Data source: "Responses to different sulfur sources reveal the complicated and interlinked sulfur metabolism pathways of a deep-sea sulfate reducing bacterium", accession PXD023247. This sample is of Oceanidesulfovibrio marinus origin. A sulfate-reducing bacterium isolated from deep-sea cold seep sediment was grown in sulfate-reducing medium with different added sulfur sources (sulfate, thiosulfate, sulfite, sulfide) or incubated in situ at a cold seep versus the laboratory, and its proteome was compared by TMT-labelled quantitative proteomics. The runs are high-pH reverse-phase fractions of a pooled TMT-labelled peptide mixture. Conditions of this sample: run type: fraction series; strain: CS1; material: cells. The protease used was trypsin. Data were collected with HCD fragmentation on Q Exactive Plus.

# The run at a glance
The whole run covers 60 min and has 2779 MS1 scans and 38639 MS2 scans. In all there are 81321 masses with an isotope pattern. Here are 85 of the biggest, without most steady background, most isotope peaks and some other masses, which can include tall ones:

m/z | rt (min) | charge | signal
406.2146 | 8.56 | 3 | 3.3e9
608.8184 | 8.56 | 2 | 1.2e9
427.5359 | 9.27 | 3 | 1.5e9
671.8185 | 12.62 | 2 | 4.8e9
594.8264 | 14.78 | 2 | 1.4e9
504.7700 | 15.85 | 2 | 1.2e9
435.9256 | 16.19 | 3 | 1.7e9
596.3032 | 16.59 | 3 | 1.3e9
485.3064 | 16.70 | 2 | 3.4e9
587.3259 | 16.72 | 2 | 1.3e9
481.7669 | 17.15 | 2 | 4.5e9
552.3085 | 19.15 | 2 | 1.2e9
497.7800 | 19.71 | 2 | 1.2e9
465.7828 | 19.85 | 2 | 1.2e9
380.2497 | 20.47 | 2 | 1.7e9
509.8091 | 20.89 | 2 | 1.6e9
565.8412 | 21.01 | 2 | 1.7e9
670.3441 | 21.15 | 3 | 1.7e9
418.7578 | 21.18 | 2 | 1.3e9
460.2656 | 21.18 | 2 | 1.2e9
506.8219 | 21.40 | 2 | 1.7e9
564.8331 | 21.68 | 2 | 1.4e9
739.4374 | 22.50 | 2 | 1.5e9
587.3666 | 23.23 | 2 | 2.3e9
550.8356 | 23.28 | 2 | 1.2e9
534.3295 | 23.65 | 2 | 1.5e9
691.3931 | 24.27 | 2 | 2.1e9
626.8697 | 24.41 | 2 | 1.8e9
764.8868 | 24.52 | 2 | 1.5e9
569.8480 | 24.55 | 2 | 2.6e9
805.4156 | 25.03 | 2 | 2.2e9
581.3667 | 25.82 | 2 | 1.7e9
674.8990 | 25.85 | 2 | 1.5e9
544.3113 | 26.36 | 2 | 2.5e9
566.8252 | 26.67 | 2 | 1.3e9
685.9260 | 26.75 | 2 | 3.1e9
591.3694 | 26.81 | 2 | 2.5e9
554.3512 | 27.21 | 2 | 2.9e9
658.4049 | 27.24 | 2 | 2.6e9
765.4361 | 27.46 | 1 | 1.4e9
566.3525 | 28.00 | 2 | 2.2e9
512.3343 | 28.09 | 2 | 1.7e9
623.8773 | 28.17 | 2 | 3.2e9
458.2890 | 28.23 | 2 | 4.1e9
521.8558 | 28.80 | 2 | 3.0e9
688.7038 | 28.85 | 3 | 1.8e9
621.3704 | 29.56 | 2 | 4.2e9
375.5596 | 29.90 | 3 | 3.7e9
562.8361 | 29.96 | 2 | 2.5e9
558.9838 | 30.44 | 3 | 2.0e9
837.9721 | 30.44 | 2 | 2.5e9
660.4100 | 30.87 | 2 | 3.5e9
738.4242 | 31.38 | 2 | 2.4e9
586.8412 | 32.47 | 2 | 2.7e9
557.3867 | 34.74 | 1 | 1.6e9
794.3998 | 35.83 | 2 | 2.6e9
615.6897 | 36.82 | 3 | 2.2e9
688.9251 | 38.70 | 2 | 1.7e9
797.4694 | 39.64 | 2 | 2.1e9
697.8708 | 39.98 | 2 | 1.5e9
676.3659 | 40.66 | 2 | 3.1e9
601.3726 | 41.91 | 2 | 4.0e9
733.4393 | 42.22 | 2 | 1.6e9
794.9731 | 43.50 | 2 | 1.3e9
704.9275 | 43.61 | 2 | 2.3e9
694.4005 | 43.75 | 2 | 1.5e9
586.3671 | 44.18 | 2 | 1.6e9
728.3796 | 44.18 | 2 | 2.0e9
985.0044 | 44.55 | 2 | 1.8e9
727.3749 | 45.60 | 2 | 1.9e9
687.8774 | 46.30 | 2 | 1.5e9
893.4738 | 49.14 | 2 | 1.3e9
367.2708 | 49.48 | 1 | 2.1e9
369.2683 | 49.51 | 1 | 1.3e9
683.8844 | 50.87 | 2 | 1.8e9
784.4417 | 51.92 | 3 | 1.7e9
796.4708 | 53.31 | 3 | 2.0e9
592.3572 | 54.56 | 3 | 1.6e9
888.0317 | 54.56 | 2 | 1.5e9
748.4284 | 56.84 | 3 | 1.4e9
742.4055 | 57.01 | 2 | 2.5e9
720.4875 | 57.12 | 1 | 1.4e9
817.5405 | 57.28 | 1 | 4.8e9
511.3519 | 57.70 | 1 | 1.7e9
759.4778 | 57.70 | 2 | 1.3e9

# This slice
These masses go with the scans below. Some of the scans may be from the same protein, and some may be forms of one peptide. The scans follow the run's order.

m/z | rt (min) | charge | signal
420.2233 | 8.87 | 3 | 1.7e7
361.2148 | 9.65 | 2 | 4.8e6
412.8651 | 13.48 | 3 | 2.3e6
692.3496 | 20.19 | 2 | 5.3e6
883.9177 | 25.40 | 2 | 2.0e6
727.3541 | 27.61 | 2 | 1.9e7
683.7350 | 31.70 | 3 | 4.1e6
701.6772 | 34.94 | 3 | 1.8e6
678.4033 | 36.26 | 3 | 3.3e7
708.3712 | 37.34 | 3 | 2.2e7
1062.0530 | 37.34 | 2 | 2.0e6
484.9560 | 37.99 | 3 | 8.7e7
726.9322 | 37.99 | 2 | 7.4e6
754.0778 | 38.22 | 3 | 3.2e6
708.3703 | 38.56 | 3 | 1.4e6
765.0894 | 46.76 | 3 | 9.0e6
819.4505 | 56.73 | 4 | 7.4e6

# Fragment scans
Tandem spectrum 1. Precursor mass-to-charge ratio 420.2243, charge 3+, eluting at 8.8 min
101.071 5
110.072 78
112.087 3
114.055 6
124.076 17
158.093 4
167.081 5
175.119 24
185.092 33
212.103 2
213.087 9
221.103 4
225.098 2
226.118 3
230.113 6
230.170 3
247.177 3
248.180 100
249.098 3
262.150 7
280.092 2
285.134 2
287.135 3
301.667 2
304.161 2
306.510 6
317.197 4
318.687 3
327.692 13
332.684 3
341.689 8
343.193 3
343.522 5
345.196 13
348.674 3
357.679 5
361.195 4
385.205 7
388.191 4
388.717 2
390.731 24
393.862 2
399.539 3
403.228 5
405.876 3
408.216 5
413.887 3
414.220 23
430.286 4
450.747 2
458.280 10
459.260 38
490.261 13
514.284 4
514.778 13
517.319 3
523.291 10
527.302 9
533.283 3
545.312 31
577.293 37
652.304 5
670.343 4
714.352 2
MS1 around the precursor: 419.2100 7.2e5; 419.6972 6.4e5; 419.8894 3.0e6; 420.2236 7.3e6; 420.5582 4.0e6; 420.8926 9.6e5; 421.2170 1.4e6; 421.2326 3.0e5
Candidates, best first:
* [TMT6plex]-DISHSSVER [very high, 99%]
From: Adenylosuccinate lyase (DQK91_03255, A0A6P1ZMV8)
Explained peaks: [(175.119, "y1"), (304.161, "y2"), (403.228, "y3"), (490.261, "y4"), (577.293, "y5"), (714.352, "y6"), (357.679, "y6 2+"), (345.196, "b1"), (458.280, "b2"), (545.312, "b3"), (341.689, "b4 2+"), (385.205, "b5 2+"), (158.093, "y1-NH3"), (287.135, "y2-NH3"), (348.674, "y6-H2O 2+"), (527.302, "b3-H2O"), (332.684, "b4-H2O 2+"), (430.286, "a2"), (517.319, "a3"), (414.220, "precursor-H2O 3+"), (225.098, "internal SH"), (110.072, "Imm-H"), (112.087, "Imm-R-NH3"), (230.170, "intact tag")]

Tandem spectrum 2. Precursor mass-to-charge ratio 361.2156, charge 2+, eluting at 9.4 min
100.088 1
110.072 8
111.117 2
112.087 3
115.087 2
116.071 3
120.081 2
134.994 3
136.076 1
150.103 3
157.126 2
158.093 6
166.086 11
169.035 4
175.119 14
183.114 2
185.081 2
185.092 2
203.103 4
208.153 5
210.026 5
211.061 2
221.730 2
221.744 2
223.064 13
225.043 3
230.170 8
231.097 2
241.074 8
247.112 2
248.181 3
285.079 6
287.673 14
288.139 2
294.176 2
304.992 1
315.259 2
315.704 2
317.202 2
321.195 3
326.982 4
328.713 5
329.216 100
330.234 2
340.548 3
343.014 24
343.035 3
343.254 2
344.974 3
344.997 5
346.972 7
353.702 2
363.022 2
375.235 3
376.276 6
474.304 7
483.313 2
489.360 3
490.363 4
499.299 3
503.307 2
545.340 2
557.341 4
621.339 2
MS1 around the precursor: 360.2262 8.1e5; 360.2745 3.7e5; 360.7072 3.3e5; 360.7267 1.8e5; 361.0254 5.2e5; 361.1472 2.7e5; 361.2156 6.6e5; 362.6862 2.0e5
Candidates, best first: no peptide assigned

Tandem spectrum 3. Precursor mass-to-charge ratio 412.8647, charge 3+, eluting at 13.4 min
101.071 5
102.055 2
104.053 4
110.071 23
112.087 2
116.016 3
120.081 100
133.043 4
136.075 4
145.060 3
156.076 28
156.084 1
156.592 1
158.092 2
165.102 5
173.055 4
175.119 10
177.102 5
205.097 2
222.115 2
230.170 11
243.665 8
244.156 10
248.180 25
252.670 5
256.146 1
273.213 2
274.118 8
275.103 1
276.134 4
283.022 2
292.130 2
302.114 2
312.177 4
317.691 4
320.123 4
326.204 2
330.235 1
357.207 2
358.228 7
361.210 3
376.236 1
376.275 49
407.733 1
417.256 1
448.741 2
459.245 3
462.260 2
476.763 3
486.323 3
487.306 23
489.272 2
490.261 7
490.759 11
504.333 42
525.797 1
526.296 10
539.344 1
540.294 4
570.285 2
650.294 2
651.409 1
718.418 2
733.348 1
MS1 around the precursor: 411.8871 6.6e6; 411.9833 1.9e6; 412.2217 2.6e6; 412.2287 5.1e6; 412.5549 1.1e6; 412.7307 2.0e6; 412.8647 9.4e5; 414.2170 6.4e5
Candidates, best first:
* [TMT6plex]-MEC[Carbamidomethyl]QFHR [very high, 99%]
From: Delta-aminolevulinic acid dehydratase (hemB, A0A6P1ZKU2)
Explained peaks: [(175.119, "y1"), (312.177, "y2"), (156.592, "y2 2+"), (459.245, "y3"), (361.210, "b1"), (158.092, "y1-NH3"), (462.260, "a2"), (101.071, "Imm-Q"), (102.055, "Imm-E"), (104.053, "Imm-M"), (110.071, "Imm-H"), (112.087, "Imm-R-NH3"), (120.081, "Imm-F"), (133.043, "Imm-C(cam)"), (230.170, "intact tag")]

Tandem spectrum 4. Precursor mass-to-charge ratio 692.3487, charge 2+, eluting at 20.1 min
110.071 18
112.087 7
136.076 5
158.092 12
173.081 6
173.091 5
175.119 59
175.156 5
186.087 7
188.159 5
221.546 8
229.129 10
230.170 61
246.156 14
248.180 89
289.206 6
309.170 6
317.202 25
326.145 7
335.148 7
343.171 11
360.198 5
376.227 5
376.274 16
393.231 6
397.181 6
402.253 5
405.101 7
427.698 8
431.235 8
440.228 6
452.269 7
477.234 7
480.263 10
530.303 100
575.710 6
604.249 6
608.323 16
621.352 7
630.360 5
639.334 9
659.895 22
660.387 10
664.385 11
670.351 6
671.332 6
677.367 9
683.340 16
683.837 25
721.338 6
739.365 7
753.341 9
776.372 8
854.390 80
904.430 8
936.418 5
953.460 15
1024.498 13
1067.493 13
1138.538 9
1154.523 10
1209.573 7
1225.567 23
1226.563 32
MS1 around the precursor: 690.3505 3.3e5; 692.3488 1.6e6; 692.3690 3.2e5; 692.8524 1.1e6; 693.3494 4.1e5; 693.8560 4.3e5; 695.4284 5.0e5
Candidates, best first:
* [TMT6plex]-SYQMDVANAR [very high, 99%]
From: Delta-aminolevulinic acid dehydratase (hemB, A0A6P1ZKU2)
Explained peaks: [(175.119, "y1"), (246.156, "y2"), (360.198, "y3"), (431.235, "y4"), (530.303, "y5"), (776.372, "y7"), (904.430, "y8"), (1067.493, "y9"), (317.202, "b1"), (480.263, "b2"), (608.323, "b3"), (739.365, "b4"), (854.390, "b5"), (953.460, "b6"), (1024.498, "b7"), (1138.538, "b8"), (1209.573, "b9"), (158.092, "y1-NH3"), (229.129, "y2-NH3"), (343.171, "y3-NH3"), (289.206, "a1"), (452.269, "a2"), (683.340, "precursor-H2O 2+"), (683.837, "precursor-NH3 2+"), (186.087, "internal AN"), (112.087, "Imm-R-NH3"), (136.076, "Imm-Y"), (230.170, "intact tag")]

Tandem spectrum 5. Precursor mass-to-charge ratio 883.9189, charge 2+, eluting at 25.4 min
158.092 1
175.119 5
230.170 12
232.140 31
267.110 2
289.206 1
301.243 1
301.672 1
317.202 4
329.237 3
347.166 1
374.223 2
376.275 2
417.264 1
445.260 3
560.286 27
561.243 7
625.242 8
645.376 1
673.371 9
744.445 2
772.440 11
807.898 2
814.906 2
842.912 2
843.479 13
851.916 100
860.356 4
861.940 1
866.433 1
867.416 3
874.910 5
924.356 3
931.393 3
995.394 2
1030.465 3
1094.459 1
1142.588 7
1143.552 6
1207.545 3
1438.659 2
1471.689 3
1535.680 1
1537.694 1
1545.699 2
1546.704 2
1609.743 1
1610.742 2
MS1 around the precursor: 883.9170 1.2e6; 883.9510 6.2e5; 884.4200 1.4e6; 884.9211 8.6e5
Candidates, best first:
* [TMT6plex]-SGADIVAPSDMM[Oxidation]DGR [low, 55%]
* [TMT6plex]-SGADIVAPSDM[Oxidation]MDGR [low, 45%]
Localization is not certain.
From: Delta-aminolevulinic acid dehydratase (hemB, A0A6P1ZKU2)
Explained peaks (top candidate): [(175.119, "y1"), (232.140, "y2"), (347.166, "y3"), (625.242, "y5"), (924.356, "y8"), (995.394, "y9"), (1094.459, "y10"), (1207.545, "y11"), (317.202, "b1"), (374.223, "b2"), (445.260, "b3"), (560.286, "b4"), (673.371, "b5"), (772.440, "b6"), (843.479, "b7"), (1142.588, "b10"), (1535.680, "b13"), (158.092, "y1-NH3"), (561.243, "y5-CH4SO"), (860.356, "y8-CH4SO"), (931.393, "y9-CH4SO"), (1030.465, "y10-CH4SO"), (1143.552, "y11-CH4SO"), (1471.689, "b13-CH4SO"), (289.206, "a1"), (417.264, "a3"), (645.376, "a5"), (744.445, "a6"), (851.916, "precursor-CH4SO 2+"), (874.910, "precursor-H2O 2+"), (230.170, "intact tag")]

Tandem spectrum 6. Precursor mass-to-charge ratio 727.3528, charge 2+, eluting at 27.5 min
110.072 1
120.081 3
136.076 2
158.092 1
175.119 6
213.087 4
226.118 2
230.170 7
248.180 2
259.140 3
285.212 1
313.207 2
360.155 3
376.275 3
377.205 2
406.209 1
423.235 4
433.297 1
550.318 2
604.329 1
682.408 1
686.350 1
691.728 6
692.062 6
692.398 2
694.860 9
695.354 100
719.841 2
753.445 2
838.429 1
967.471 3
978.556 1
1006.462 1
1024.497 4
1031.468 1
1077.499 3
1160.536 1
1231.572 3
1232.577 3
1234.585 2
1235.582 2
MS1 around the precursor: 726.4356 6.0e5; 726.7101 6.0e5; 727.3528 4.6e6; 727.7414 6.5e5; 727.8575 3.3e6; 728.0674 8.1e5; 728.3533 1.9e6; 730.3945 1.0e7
Candidates, best first:
* [TMT6plex]-M[Oxidation]AGYYAEFTR [high, 90%]
From: Adenylosuccinate lyase (DQK91_03255, A0A6P1ZMV8)
Explained peaks: [(175.119, "y1"), (423.235, "y3"), (1006.462, "y8"), (1077.499, "y9"), (377.205, "b1"), (1031.468, "b7"), (158.092, "y1-NH3"), (259.140, "y2-NH3"), (406.209, "y3-NH3"), (604.329, "b4-CH4SO"), (838.429, "b6-CH4SO"), (967.471, "b7-CH4SO"), (1160.536, "b8-H2O"), (695.354, "precursor-CH4SO 2+"), (120.081, "Imm-F"), (136.076, "Imm-Y"), (230.170, "intact tag")]

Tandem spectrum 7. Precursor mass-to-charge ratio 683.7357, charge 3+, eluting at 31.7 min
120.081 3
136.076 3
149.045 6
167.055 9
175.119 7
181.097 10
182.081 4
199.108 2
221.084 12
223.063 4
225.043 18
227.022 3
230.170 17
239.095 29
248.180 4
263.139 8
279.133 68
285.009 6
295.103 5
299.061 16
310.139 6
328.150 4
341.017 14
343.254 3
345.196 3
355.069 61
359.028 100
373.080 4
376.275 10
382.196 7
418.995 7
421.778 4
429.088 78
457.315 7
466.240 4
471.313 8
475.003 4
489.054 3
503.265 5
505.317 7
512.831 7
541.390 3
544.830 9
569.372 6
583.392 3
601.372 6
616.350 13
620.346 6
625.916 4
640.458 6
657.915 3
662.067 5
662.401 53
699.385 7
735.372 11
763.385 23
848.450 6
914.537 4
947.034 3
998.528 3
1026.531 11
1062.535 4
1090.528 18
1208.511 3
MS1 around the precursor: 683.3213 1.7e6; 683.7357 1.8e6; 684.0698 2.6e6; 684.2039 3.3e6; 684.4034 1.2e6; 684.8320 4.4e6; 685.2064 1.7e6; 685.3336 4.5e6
Candidates, best first:
* [TMT6plex]-SK[TMT6plex]PAVM[Oxidation]IIDDEK[TMT6plex] [high, 90%]
From: Response regulator (E8L03_06705, A0ABX6NDJ0)
Explained peaks: [(376.275, "y1"), (505.317, "y2"), (620.346, "y3"), (735.372, "y4"), (848.450, "y5"), (421.778, "b4 2+"), (471.313, "b5 2+"), (544.830, "b6 2+"), (601.372, "b7 2+"), (657.915, "b8 2+"), (662.401, "precursor-CH4SO 3+"), (230.170, "intact tag")]

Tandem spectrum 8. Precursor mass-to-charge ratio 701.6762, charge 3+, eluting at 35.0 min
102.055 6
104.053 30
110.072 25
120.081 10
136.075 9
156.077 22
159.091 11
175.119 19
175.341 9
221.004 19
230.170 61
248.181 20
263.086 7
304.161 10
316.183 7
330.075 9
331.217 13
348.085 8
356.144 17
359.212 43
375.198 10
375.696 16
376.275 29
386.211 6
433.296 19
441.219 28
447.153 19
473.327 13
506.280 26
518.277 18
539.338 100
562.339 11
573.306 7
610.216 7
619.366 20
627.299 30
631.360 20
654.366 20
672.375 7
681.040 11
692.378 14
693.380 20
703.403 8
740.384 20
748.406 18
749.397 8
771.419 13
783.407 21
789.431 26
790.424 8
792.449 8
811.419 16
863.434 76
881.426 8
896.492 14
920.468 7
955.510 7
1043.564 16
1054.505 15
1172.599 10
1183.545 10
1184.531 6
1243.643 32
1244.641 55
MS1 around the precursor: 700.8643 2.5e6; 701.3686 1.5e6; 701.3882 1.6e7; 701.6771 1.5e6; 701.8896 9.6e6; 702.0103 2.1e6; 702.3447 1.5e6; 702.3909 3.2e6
Candidates, best first:
* [TMT6plex]-SNSLASMEDQALWHER [very high, 99%]
From: Adenylosuccinate lyase (DQK91_03255, A0A6P1ZMV8)
Explained peaks: [(175.119, "y1"), (304.161, "y2"), (441.219, "y3"), (627.299, "y4"), (740.384, "y5"), (811.419, "y6"), (1054.505, "y8"), (1183.545, "y9"), (518.277, "b3"), (631.360, "b4"), (789.431, "b6"), (920.468, "b7"), (771.419, "b6-H2O"), (102.055, "Imm-E"), (104.053, "Imm-M"), (110.072, "Imm-H"), (159.091, "Imm-W"), (230.170, "intact tag")]
Further peaks fit a co-eluting peptide: [TMT6plex]-EFIEDYK[TMT6plex] (2+, m/z 701.39): y1 376.275, b2 506.280, y2 539.338, b3 619.366, y3 654.366, b4 748.406, y4 783.407, b5 863.434, y5 896.492, y6 1043.564

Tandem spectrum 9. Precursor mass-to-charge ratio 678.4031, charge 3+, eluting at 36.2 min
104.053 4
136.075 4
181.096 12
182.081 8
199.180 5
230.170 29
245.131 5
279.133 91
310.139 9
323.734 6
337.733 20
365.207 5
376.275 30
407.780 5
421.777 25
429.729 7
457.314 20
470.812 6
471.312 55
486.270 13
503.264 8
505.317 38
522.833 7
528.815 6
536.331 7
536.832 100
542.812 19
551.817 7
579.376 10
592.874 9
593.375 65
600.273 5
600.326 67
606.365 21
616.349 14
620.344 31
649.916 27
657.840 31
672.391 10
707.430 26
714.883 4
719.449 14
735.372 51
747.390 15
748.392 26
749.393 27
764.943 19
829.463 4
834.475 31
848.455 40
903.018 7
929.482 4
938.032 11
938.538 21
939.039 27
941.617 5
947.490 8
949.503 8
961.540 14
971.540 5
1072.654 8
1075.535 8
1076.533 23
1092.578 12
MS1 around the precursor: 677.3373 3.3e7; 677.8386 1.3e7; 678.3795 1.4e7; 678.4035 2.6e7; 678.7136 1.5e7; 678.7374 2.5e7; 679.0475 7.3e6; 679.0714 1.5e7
Relative to scan 7, the neutral mass is about 16.00 Da lighter. The peaks in common include that scan's b4 2+, b5 2+, y1, y2, y3, y4 and y5. Moved by the same mass, divided by the ion's charge: that scan's b6 2+ to 536.832, b7 2+ to 593.375, b8 2+ to 649.916.
Candidates, best first:
* [TMT6plex]-SK[TMT6plex]PAVMIIDDEK[TMT6plex] [very high, 99%]
From: Response regulator (E8L03_06705, A0ABX6NDJ0)
Explained peaks: [(376.275, "y1"), (505.317, "y2"), (620.344, "y3"), (735.372, "y4"), (848.455, "y5"), (961.540, "y6"), (1092.578, "y7"), (337.733, "b2 2+"), (421.777, "b4 2+"), (941.617, "b5"), (471.312, "b5 2+"), (1072.654, "b6"), (536.832, "b6 2+"), (593.375, "b7 2+"), (649.916, "b8 2+"), (707.430, "b9 2+"), (764.943, "b10 2+"), (829.463, "b11 2+"), (672.391, "precursor-H2O 3+"), (245.131, "internal MI"), (104.053, "Imm-M"), (230.170, "intact tag")]

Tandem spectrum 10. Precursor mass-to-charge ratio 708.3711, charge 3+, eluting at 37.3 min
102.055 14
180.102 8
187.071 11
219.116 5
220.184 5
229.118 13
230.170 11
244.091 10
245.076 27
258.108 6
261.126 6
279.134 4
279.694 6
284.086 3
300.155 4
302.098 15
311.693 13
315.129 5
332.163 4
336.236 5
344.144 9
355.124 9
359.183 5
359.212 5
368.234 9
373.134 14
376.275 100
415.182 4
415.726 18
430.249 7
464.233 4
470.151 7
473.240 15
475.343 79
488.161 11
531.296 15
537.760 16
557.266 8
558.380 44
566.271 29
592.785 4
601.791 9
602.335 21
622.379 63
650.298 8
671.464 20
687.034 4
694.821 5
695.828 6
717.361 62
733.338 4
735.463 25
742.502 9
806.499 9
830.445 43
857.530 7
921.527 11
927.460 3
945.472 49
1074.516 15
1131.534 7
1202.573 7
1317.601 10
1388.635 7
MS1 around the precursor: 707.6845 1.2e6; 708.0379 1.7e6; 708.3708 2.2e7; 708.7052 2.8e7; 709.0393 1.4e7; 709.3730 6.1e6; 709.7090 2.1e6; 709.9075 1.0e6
Candidates, best first:
* [TMT6plex]-EATADLDEGADALM[Oxidation]VK[TMT6plex] [very high, 99%]
From: Delta-aminolevulinic acid dehydratase (hemB, A0A6P1ZKU2)
Explained peaks: [(376.275, "y1"), (475.343, "y2"), (622.379, "y3"), (311.693, "y3 2+"), (735.463, "y4"), (368.234, "y4 2+"), (806.499, "y5"), (921.527, "y6"), (359.212, "b1"), (430.249, "b2"), (531.296, "b3"), (602.335, "b4"), (717.361, "b5"), (830.445, "b6"), (945.472, "b7"), (1074.516, "b8"), (1131.534, "b9"), (1202.573, "b10"), (1317.601, "b11"), (1388.635, "b12"), (558.380, "y3-CH4SO"), (279.694, "y3-CH4SO 2+"), (671.464, "y4-CH4SO"), (336.236, "y4-CH4SO 2+"), (742.502, "y5-CH4SO"), (857.530, "y6-CH4SO"), (927.460, "b7-H2O"), (687.034, "precursor-CH4SO 3+"), (187.071, "internal AD"), (229.118, "internal DL"), (244.091, "internal GAD"), (245.076, "internal DE"), (258.108, "internal EGA"), (261.126, "internal LM[Oxidation]"), (284.086, "internal DEG-H2O"), (300.155, "internal ADL"), (302.098, "internal DEG"), (315.129, "internal GADA"), (332.163, "internal ALM[Oxidation]"), (344.144, "internal DLD"), (373.134, "internal DEGA"), (415.182, "internal ADLD"), (102.055, "Imm-E"), (230.170, "intact tag")]

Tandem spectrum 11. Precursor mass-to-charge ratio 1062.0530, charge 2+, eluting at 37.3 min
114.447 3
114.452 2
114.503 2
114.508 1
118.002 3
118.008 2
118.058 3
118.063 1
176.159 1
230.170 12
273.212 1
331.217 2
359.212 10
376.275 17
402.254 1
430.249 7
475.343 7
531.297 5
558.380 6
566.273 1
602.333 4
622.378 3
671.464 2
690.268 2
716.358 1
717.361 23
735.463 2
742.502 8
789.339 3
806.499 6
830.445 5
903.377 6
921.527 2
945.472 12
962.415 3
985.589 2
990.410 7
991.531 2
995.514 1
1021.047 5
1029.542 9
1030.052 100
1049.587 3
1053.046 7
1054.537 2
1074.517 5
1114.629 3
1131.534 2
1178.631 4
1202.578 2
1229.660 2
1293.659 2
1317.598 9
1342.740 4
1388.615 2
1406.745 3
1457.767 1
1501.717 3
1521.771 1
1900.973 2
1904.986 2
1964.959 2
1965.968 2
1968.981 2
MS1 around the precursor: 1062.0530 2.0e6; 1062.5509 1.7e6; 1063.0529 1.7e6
The same neutral mass as scan 10, in a different charge state and at about the same time. Shared peaks include scan 10's b10, b11, y1, y2, y3, y4, y5 and y6.
Candidates, best first:
* [TMT6plex]-EATADLDEGADALM[Oxidation]VK[TMT6plex] [very high, 99%]
From: Delta-aminolevulinic acid dehydratase (hemB, A0A6P1ZKU2)
Explained peaks: [(376.275, "y1"), (475.343, "y2"), (622.378, "y3"), (735.463, "y4"), (806.499, "y5"), (921.527, "y6"), (1049.587, "y8"), (1178.631, "y9"), (1293.659, "y10"), (1406.745, "y11"), (1521.771, "y12"), (359.212, "b1"), (430.249, "b2"), (531.297, "b3"), (602.333, "b4"), (717.361, "b5"), (830.445, "b6"), (945.472, "b7"), (1074.517, "b8"), (1131.534, "b9"), (1202.578, "b10"), (1317.598, "b11"), (1501.717, "b13"), (558.380, "y3-CH4SO"), (671.464, "y4-CH4SO"), (742.502, "y5-CH4SO"), (985.589, "y8-CH4SO"), (1114.629, "y9-CH4SO"), (1229.660, "y10-CH4SO"), (1342.740, "y11-CH4SO"), (1457.767, "y12-CH4SO"), (331.217, "a1"), (402.254, "a2"), (1030.052, "precursor-CH4SO 2+"), (1053.046, "precursor-H2O 2+"), (230.170, "intact tag")]

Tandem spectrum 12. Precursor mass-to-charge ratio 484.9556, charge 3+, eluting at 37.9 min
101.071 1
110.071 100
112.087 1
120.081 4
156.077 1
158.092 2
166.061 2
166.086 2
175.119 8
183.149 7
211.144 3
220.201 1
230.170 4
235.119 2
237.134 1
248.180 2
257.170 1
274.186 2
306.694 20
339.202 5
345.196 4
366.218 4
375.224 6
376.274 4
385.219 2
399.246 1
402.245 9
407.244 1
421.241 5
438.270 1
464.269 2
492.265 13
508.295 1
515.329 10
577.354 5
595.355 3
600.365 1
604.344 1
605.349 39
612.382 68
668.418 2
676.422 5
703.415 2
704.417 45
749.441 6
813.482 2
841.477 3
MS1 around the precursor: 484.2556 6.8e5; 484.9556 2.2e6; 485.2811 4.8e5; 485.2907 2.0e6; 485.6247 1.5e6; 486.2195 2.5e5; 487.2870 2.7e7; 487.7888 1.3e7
Candidates, best first:
* [TMT6plex]-DFLVHPLQVR [very high, 99%]
From: indole-3-glycerol-phosphate synthase (E8L03_13425, A0ABX6NGZ5)
Explained peaks: [(175.119, "y1"), (274.186, "y2"), (402.245, "y3"), (515.329, "y4"), (612.382, "y5"), (306.694, "y5 2+"), (749.441, "y6"), (375.224, "y6 2+"), (345.196, "b1"), (492.265, "b2"), (605.349, "b3"), (704.417, "b4"), (841.477, "b5"), (421.241, "b5 2+"), (158.092, "y1-NH3"), (385.219, "y3-NH3"), (595.355, "y5-NH3"), (464.269, "a2"), (577.354, "a3"), (676.422, "a4"), (813.482, "a5"), (183.149, "internal PL-CO"), (211.144, "internal PL"), (235.119, "internal HP"), (237.134, "internal VH"), (339.202, "internal PLQ"), (438.270, "internal PLQV"), (101.071, "Imm-Q"), (110.071, "Imm-H"), (112.087, "Imm-R-NH3"), (120.081, "Imm-F"), (230.170, "intact tag")]

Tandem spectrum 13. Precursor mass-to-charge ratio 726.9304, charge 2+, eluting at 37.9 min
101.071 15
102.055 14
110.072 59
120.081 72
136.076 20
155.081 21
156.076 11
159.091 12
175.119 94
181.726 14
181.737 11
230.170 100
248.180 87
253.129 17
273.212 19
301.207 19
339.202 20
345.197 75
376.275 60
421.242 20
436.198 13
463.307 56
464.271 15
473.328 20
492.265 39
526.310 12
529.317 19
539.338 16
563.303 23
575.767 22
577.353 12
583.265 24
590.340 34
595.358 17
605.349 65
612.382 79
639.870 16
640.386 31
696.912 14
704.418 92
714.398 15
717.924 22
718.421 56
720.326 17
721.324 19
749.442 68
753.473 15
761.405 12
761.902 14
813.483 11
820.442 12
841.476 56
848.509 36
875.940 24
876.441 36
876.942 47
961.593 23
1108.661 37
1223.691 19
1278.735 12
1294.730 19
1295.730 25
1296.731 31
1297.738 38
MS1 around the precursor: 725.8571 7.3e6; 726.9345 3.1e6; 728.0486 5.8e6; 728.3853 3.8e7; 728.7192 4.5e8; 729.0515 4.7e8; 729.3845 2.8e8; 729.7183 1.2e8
Same neutral mass as scan 12, at another charge and at about the same time. The peaks in common include that scan's b2, b3, b4, b5, b5 2+, y1, y5 and y6.
Candidates, best first:
* [TMT6plex]-DFLVHPLQVR [very high, 99%]
From: indole-3-glycerol-phosphate synthase (E8L03_13425, A0ABX6NGZ5)
Explained peaks: [(175.119, "y1"), (612.382, "y5"), (749.442, "y6"), (848.509, "y7"), (961.593, "y8"), (1108.661, "y9"), (345.197, "b1"), (492.265, "b2"), (605.349, "b3"), (704.418, "b4"), (841.476, "b5"), (421.242, "b5 2+"), (526.310, "b7 2+"), (590.340, "b8 2+"), (1278.735, "b9"), (639.870, "b9 2+"), (595.358, "y5-NH3"), (464.271, "a2"), (577.353, "a3"), (813.483, "a5"), (717.924, "precursor-H2O 2+"), (718.421, "precursor-NH3 2+"), (339.202, "internal PLQ"), (101.071, "Imm-Q"), (110.072, "Imm-H"), (120.081, "Imm-F"), (230.170, "intact tag")]

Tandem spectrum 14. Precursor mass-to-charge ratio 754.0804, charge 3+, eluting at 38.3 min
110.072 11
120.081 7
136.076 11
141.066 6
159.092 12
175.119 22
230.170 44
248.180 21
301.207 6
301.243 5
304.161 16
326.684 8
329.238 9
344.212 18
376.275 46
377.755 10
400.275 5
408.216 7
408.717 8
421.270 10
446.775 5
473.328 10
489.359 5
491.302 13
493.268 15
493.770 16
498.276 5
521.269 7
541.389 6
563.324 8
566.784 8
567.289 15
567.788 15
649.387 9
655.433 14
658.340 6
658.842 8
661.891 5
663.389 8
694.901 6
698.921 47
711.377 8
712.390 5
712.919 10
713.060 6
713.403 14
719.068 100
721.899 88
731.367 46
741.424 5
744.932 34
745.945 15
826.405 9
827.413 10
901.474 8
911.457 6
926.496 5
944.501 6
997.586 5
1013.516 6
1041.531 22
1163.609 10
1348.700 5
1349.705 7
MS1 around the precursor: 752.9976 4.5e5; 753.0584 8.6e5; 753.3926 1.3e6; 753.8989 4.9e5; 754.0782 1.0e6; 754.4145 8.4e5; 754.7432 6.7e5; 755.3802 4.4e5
Candidates, best first: no confident match

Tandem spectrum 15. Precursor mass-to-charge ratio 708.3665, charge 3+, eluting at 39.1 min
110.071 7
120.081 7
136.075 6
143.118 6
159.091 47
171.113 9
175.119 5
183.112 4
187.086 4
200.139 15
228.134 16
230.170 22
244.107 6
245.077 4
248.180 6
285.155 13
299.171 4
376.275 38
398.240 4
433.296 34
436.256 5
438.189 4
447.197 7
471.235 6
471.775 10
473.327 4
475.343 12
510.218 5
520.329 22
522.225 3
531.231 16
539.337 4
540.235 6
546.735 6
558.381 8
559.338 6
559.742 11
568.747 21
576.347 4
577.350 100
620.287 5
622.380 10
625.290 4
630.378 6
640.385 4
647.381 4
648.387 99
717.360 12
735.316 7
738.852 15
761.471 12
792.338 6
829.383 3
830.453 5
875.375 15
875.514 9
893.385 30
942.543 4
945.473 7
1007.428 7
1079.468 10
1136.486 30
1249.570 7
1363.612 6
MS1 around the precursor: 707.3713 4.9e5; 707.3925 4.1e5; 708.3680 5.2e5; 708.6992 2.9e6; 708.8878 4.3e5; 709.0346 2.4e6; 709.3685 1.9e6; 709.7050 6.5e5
Same neutral mass as scan 11, in a different charge state, but 2 min later. Recurring here: scan 11's b5, b6, b7, y1, y2 and y3.
Candidates, best first:
* [TMT6plex]-EATADLDEGADALM[Oxidation]VK[TMT6plex] [low, 60%]
From: Delta-aminolevulinic acid dehydratase (hemB, A0A6P1ZKU2), if the peptide is right
Explained peaks: [(376.275, "y1"), (475.343, "y2"), (622.380, "y3"), (717.360, "b5"), (830.453, "b6"), (945.473, "b7"), (558.381, "y3-CH4SO"), (230.170, "intact tag")]

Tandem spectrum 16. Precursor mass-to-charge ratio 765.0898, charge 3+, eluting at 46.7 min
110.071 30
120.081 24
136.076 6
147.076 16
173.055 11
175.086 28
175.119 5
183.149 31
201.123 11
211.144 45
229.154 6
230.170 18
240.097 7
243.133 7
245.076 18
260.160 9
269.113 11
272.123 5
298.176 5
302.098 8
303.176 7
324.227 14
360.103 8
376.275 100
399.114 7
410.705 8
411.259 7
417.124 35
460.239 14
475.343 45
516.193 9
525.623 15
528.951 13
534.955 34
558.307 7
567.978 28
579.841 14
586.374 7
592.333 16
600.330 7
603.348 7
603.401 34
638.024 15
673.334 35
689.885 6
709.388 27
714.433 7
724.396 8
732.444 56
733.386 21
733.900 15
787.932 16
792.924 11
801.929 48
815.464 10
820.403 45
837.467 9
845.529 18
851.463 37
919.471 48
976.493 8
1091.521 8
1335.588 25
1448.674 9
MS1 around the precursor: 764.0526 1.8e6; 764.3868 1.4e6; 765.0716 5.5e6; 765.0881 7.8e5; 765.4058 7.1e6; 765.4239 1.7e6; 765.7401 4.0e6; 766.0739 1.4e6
Candidates, best first:
* [TMT6plex]-DILDK[TMT6plex]DGYSHVPIISY [low, 60%]
From: Delta-aminolevulinic acid dehydratase (hemB, A0A6P1ZKU2), if the peptide is right
Explained peaks: [(269.113, "y2"), (592.333, "y5"), (579.841, "b6 2+"), (689.885, "b8 2+"), (801.929, "b10 2+"), (851.463, "b11 2+"), (724.396, "b9-H2O 2+"), (792.924, "b10-H2O 2+"), (110.071, "Imm-H"), (136.076, "Imm-Y"), (230.170, "intact tag")]

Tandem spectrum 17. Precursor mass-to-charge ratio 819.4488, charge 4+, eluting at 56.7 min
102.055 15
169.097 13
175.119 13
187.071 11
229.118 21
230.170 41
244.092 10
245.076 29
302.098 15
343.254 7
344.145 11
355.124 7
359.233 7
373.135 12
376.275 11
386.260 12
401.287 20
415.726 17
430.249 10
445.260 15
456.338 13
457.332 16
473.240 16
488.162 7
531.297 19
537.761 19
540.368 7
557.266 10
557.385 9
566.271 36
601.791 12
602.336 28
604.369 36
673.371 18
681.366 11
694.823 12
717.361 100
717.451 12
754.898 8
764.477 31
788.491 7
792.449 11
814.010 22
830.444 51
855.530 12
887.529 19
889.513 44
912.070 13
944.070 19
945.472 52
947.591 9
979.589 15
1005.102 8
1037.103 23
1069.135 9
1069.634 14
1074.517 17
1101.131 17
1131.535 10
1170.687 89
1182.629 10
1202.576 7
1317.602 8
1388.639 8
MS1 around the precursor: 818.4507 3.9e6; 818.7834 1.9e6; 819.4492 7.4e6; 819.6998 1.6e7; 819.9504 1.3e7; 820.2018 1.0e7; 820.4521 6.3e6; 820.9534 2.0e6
Compared with scan 10, the neutral mass is about 1151.67 Da heavier. Recurring here: scan 10's b5, b6, b7, b8, b9, b10, b11 and b12. Shifted by that mass, divided by the ion's charge: scan 10's y3 2+ to 887.529 (y13 2+ here), y4 2+ to 944.070 (y14 2+ here).
Candidates, best first:
* [TMT6plex]-EATADLDEGADALM[Oxidation]VK[TMT6plex]PALPYLDILR [very high, 98%]
From: Delta-aminolevulinic acid dehydratase (hemB, A0A6P1ZKU2)
Explained peaks: [(175.119, "y1"), (401.287, "y3"), (889.513, "y7"), (445.260, "y7 2+"), (1170.687, "y10"), (764.477, "y11 2+"), (814.010, "y12 2+"), (887.529, "y13 2+"), (944.070, "y14 2+"), (979.589, "y15 2+"), (1037.103, "y16 2+"), (1101.131, "y18 2+"), (430.249, "b2"), (531.297, "b3"), (602.336, "b4"), (717.361, "b5"), (830.444, "b6"), (945.472, "b7"), (1074.517, "b8"), (1131.535, "b9"), (1202.576, "b10"), (1317.602, "b11"), (1388.639, "b12"), (855.530, "y13-CH4SO 2+"), (912.070, "y14-CH4SO 2+"), (947.591, "y15-CH4SO 2+"), (1005.102, "y16-CH4SO 2+"), (1069.135, "y18-CH4SO 2+"), (169.097, "internal PA"), (187.071, "internal AD"), (229.118, "internal DL"), (244.092, "internal GAD"), (245.076, "internal DE"), (302.098, "internal DEG"), (344.145, "internal DLD"), (373.135, "internal DEGA"), (457.332, "internal VK[TMT6plex]"), (604.369, "internal M[Oxidation]VK[TMT6plex]"), (717.451, "internal LM[Oxidation]VK[TMT6plex]"), (102.055, "Imm-E"), (230.170, "intact tag"), (1069.634, "y18-CH4SO 2+ M+1")]

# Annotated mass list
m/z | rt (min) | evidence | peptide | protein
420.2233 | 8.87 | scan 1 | [TMT6plex]-DISHSSVER | Adenylosuccinate lyase (A0A6P1ZMV8)
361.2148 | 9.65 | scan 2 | not assigned | -
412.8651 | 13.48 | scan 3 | [TMT6plex]-MEC[Carbamidomethyl]QFHR | hemB
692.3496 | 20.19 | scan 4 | [TMT6plex]-SYQMDVANAR | hemB
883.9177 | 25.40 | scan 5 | [TMT6plex]-SGADIVAPSDMM[Oxidation]DGR (site uncertain) | hemB
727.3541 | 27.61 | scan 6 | [TMT6plex]-M[Oxidation]AGYYAEFTR | Adenylosuccinate lyase (A0A6P1ZMV8)
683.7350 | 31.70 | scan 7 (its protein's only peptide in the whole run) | [TMT6plex]-SK[TMT6plex]PAVM[Oxidation]IIDDEK[TMT6plex] | Response regulator (A0ABX6NDJ0) (rests on one peptide)
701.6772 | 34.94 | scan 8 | [TMT6plex]-SNSLASMEDQALWHER | Adenylosuccinate lyase (A0A6P1ZMV8)
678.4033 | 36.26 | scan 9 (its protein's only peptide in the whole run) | [TMT6plex]-SK[TMT6plex]PAVMIIDDEK[TMT6plex] | Response regulator (A0ABX6NDJ0) (rests on one peptide)
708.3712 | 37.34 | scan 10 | [TMT6plex]-EATADLDEGADALM[Oxidation]VK[TMT6plex] | hemB
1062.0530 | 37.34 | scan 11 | [TMT6plex]-EATADLDEGADALM[Oxidation]VK[TMT6plex] | hemB
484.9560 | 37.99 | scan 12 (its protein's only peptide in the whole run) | [TMT6plex]-DFLVHPLQVR | indole-3-glycerol-phosphate synthase (A0ABX6NGZ5) (rests on one peptide)
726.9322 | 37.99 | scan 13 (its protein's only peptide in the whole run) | [TMT6plex]-DFLVHPLQVR | indole-3-glycerol-phosphate synthase (A0ABX6NGZ5) (rests on one peptide)
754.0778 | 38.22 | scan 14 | not assigned | -
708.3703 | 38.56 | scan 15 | [TMT6plex]-EATADLDEGADALM[Oxidation]VK[TMT6plex] (uncertain) | hemB, if the peptide is right
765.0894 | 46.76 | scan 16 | [TMT6plex]-DILDK[TMT6plex]DGYSHVPIISY (uncertain) | hemB, if the peptide is right
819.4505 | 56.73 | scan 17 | [TMT6plex]-EATADLDEGADALM[Oxidation]VK[TMT6plex]PALPYLDILR | hemB

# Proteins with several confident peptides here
- Scans 1, 6 and 8: 3 peptides of Adenylosuccinate lyase (DQK91_03255, A0A6P1ZMV8). These scans cover residues 154-163 and 286-310 of its 432 residues.
- Scans 3, 4, 5, 10, 11 and 17: 5 peptides of Delta-aminolevulinic acid dehydratase (hemB, A0A6P1ZKU2). These scans cover residues 1-7, 159-173, 221-230 and 235-260 of its 329 residues. Scans 15 and 16 may belong here too.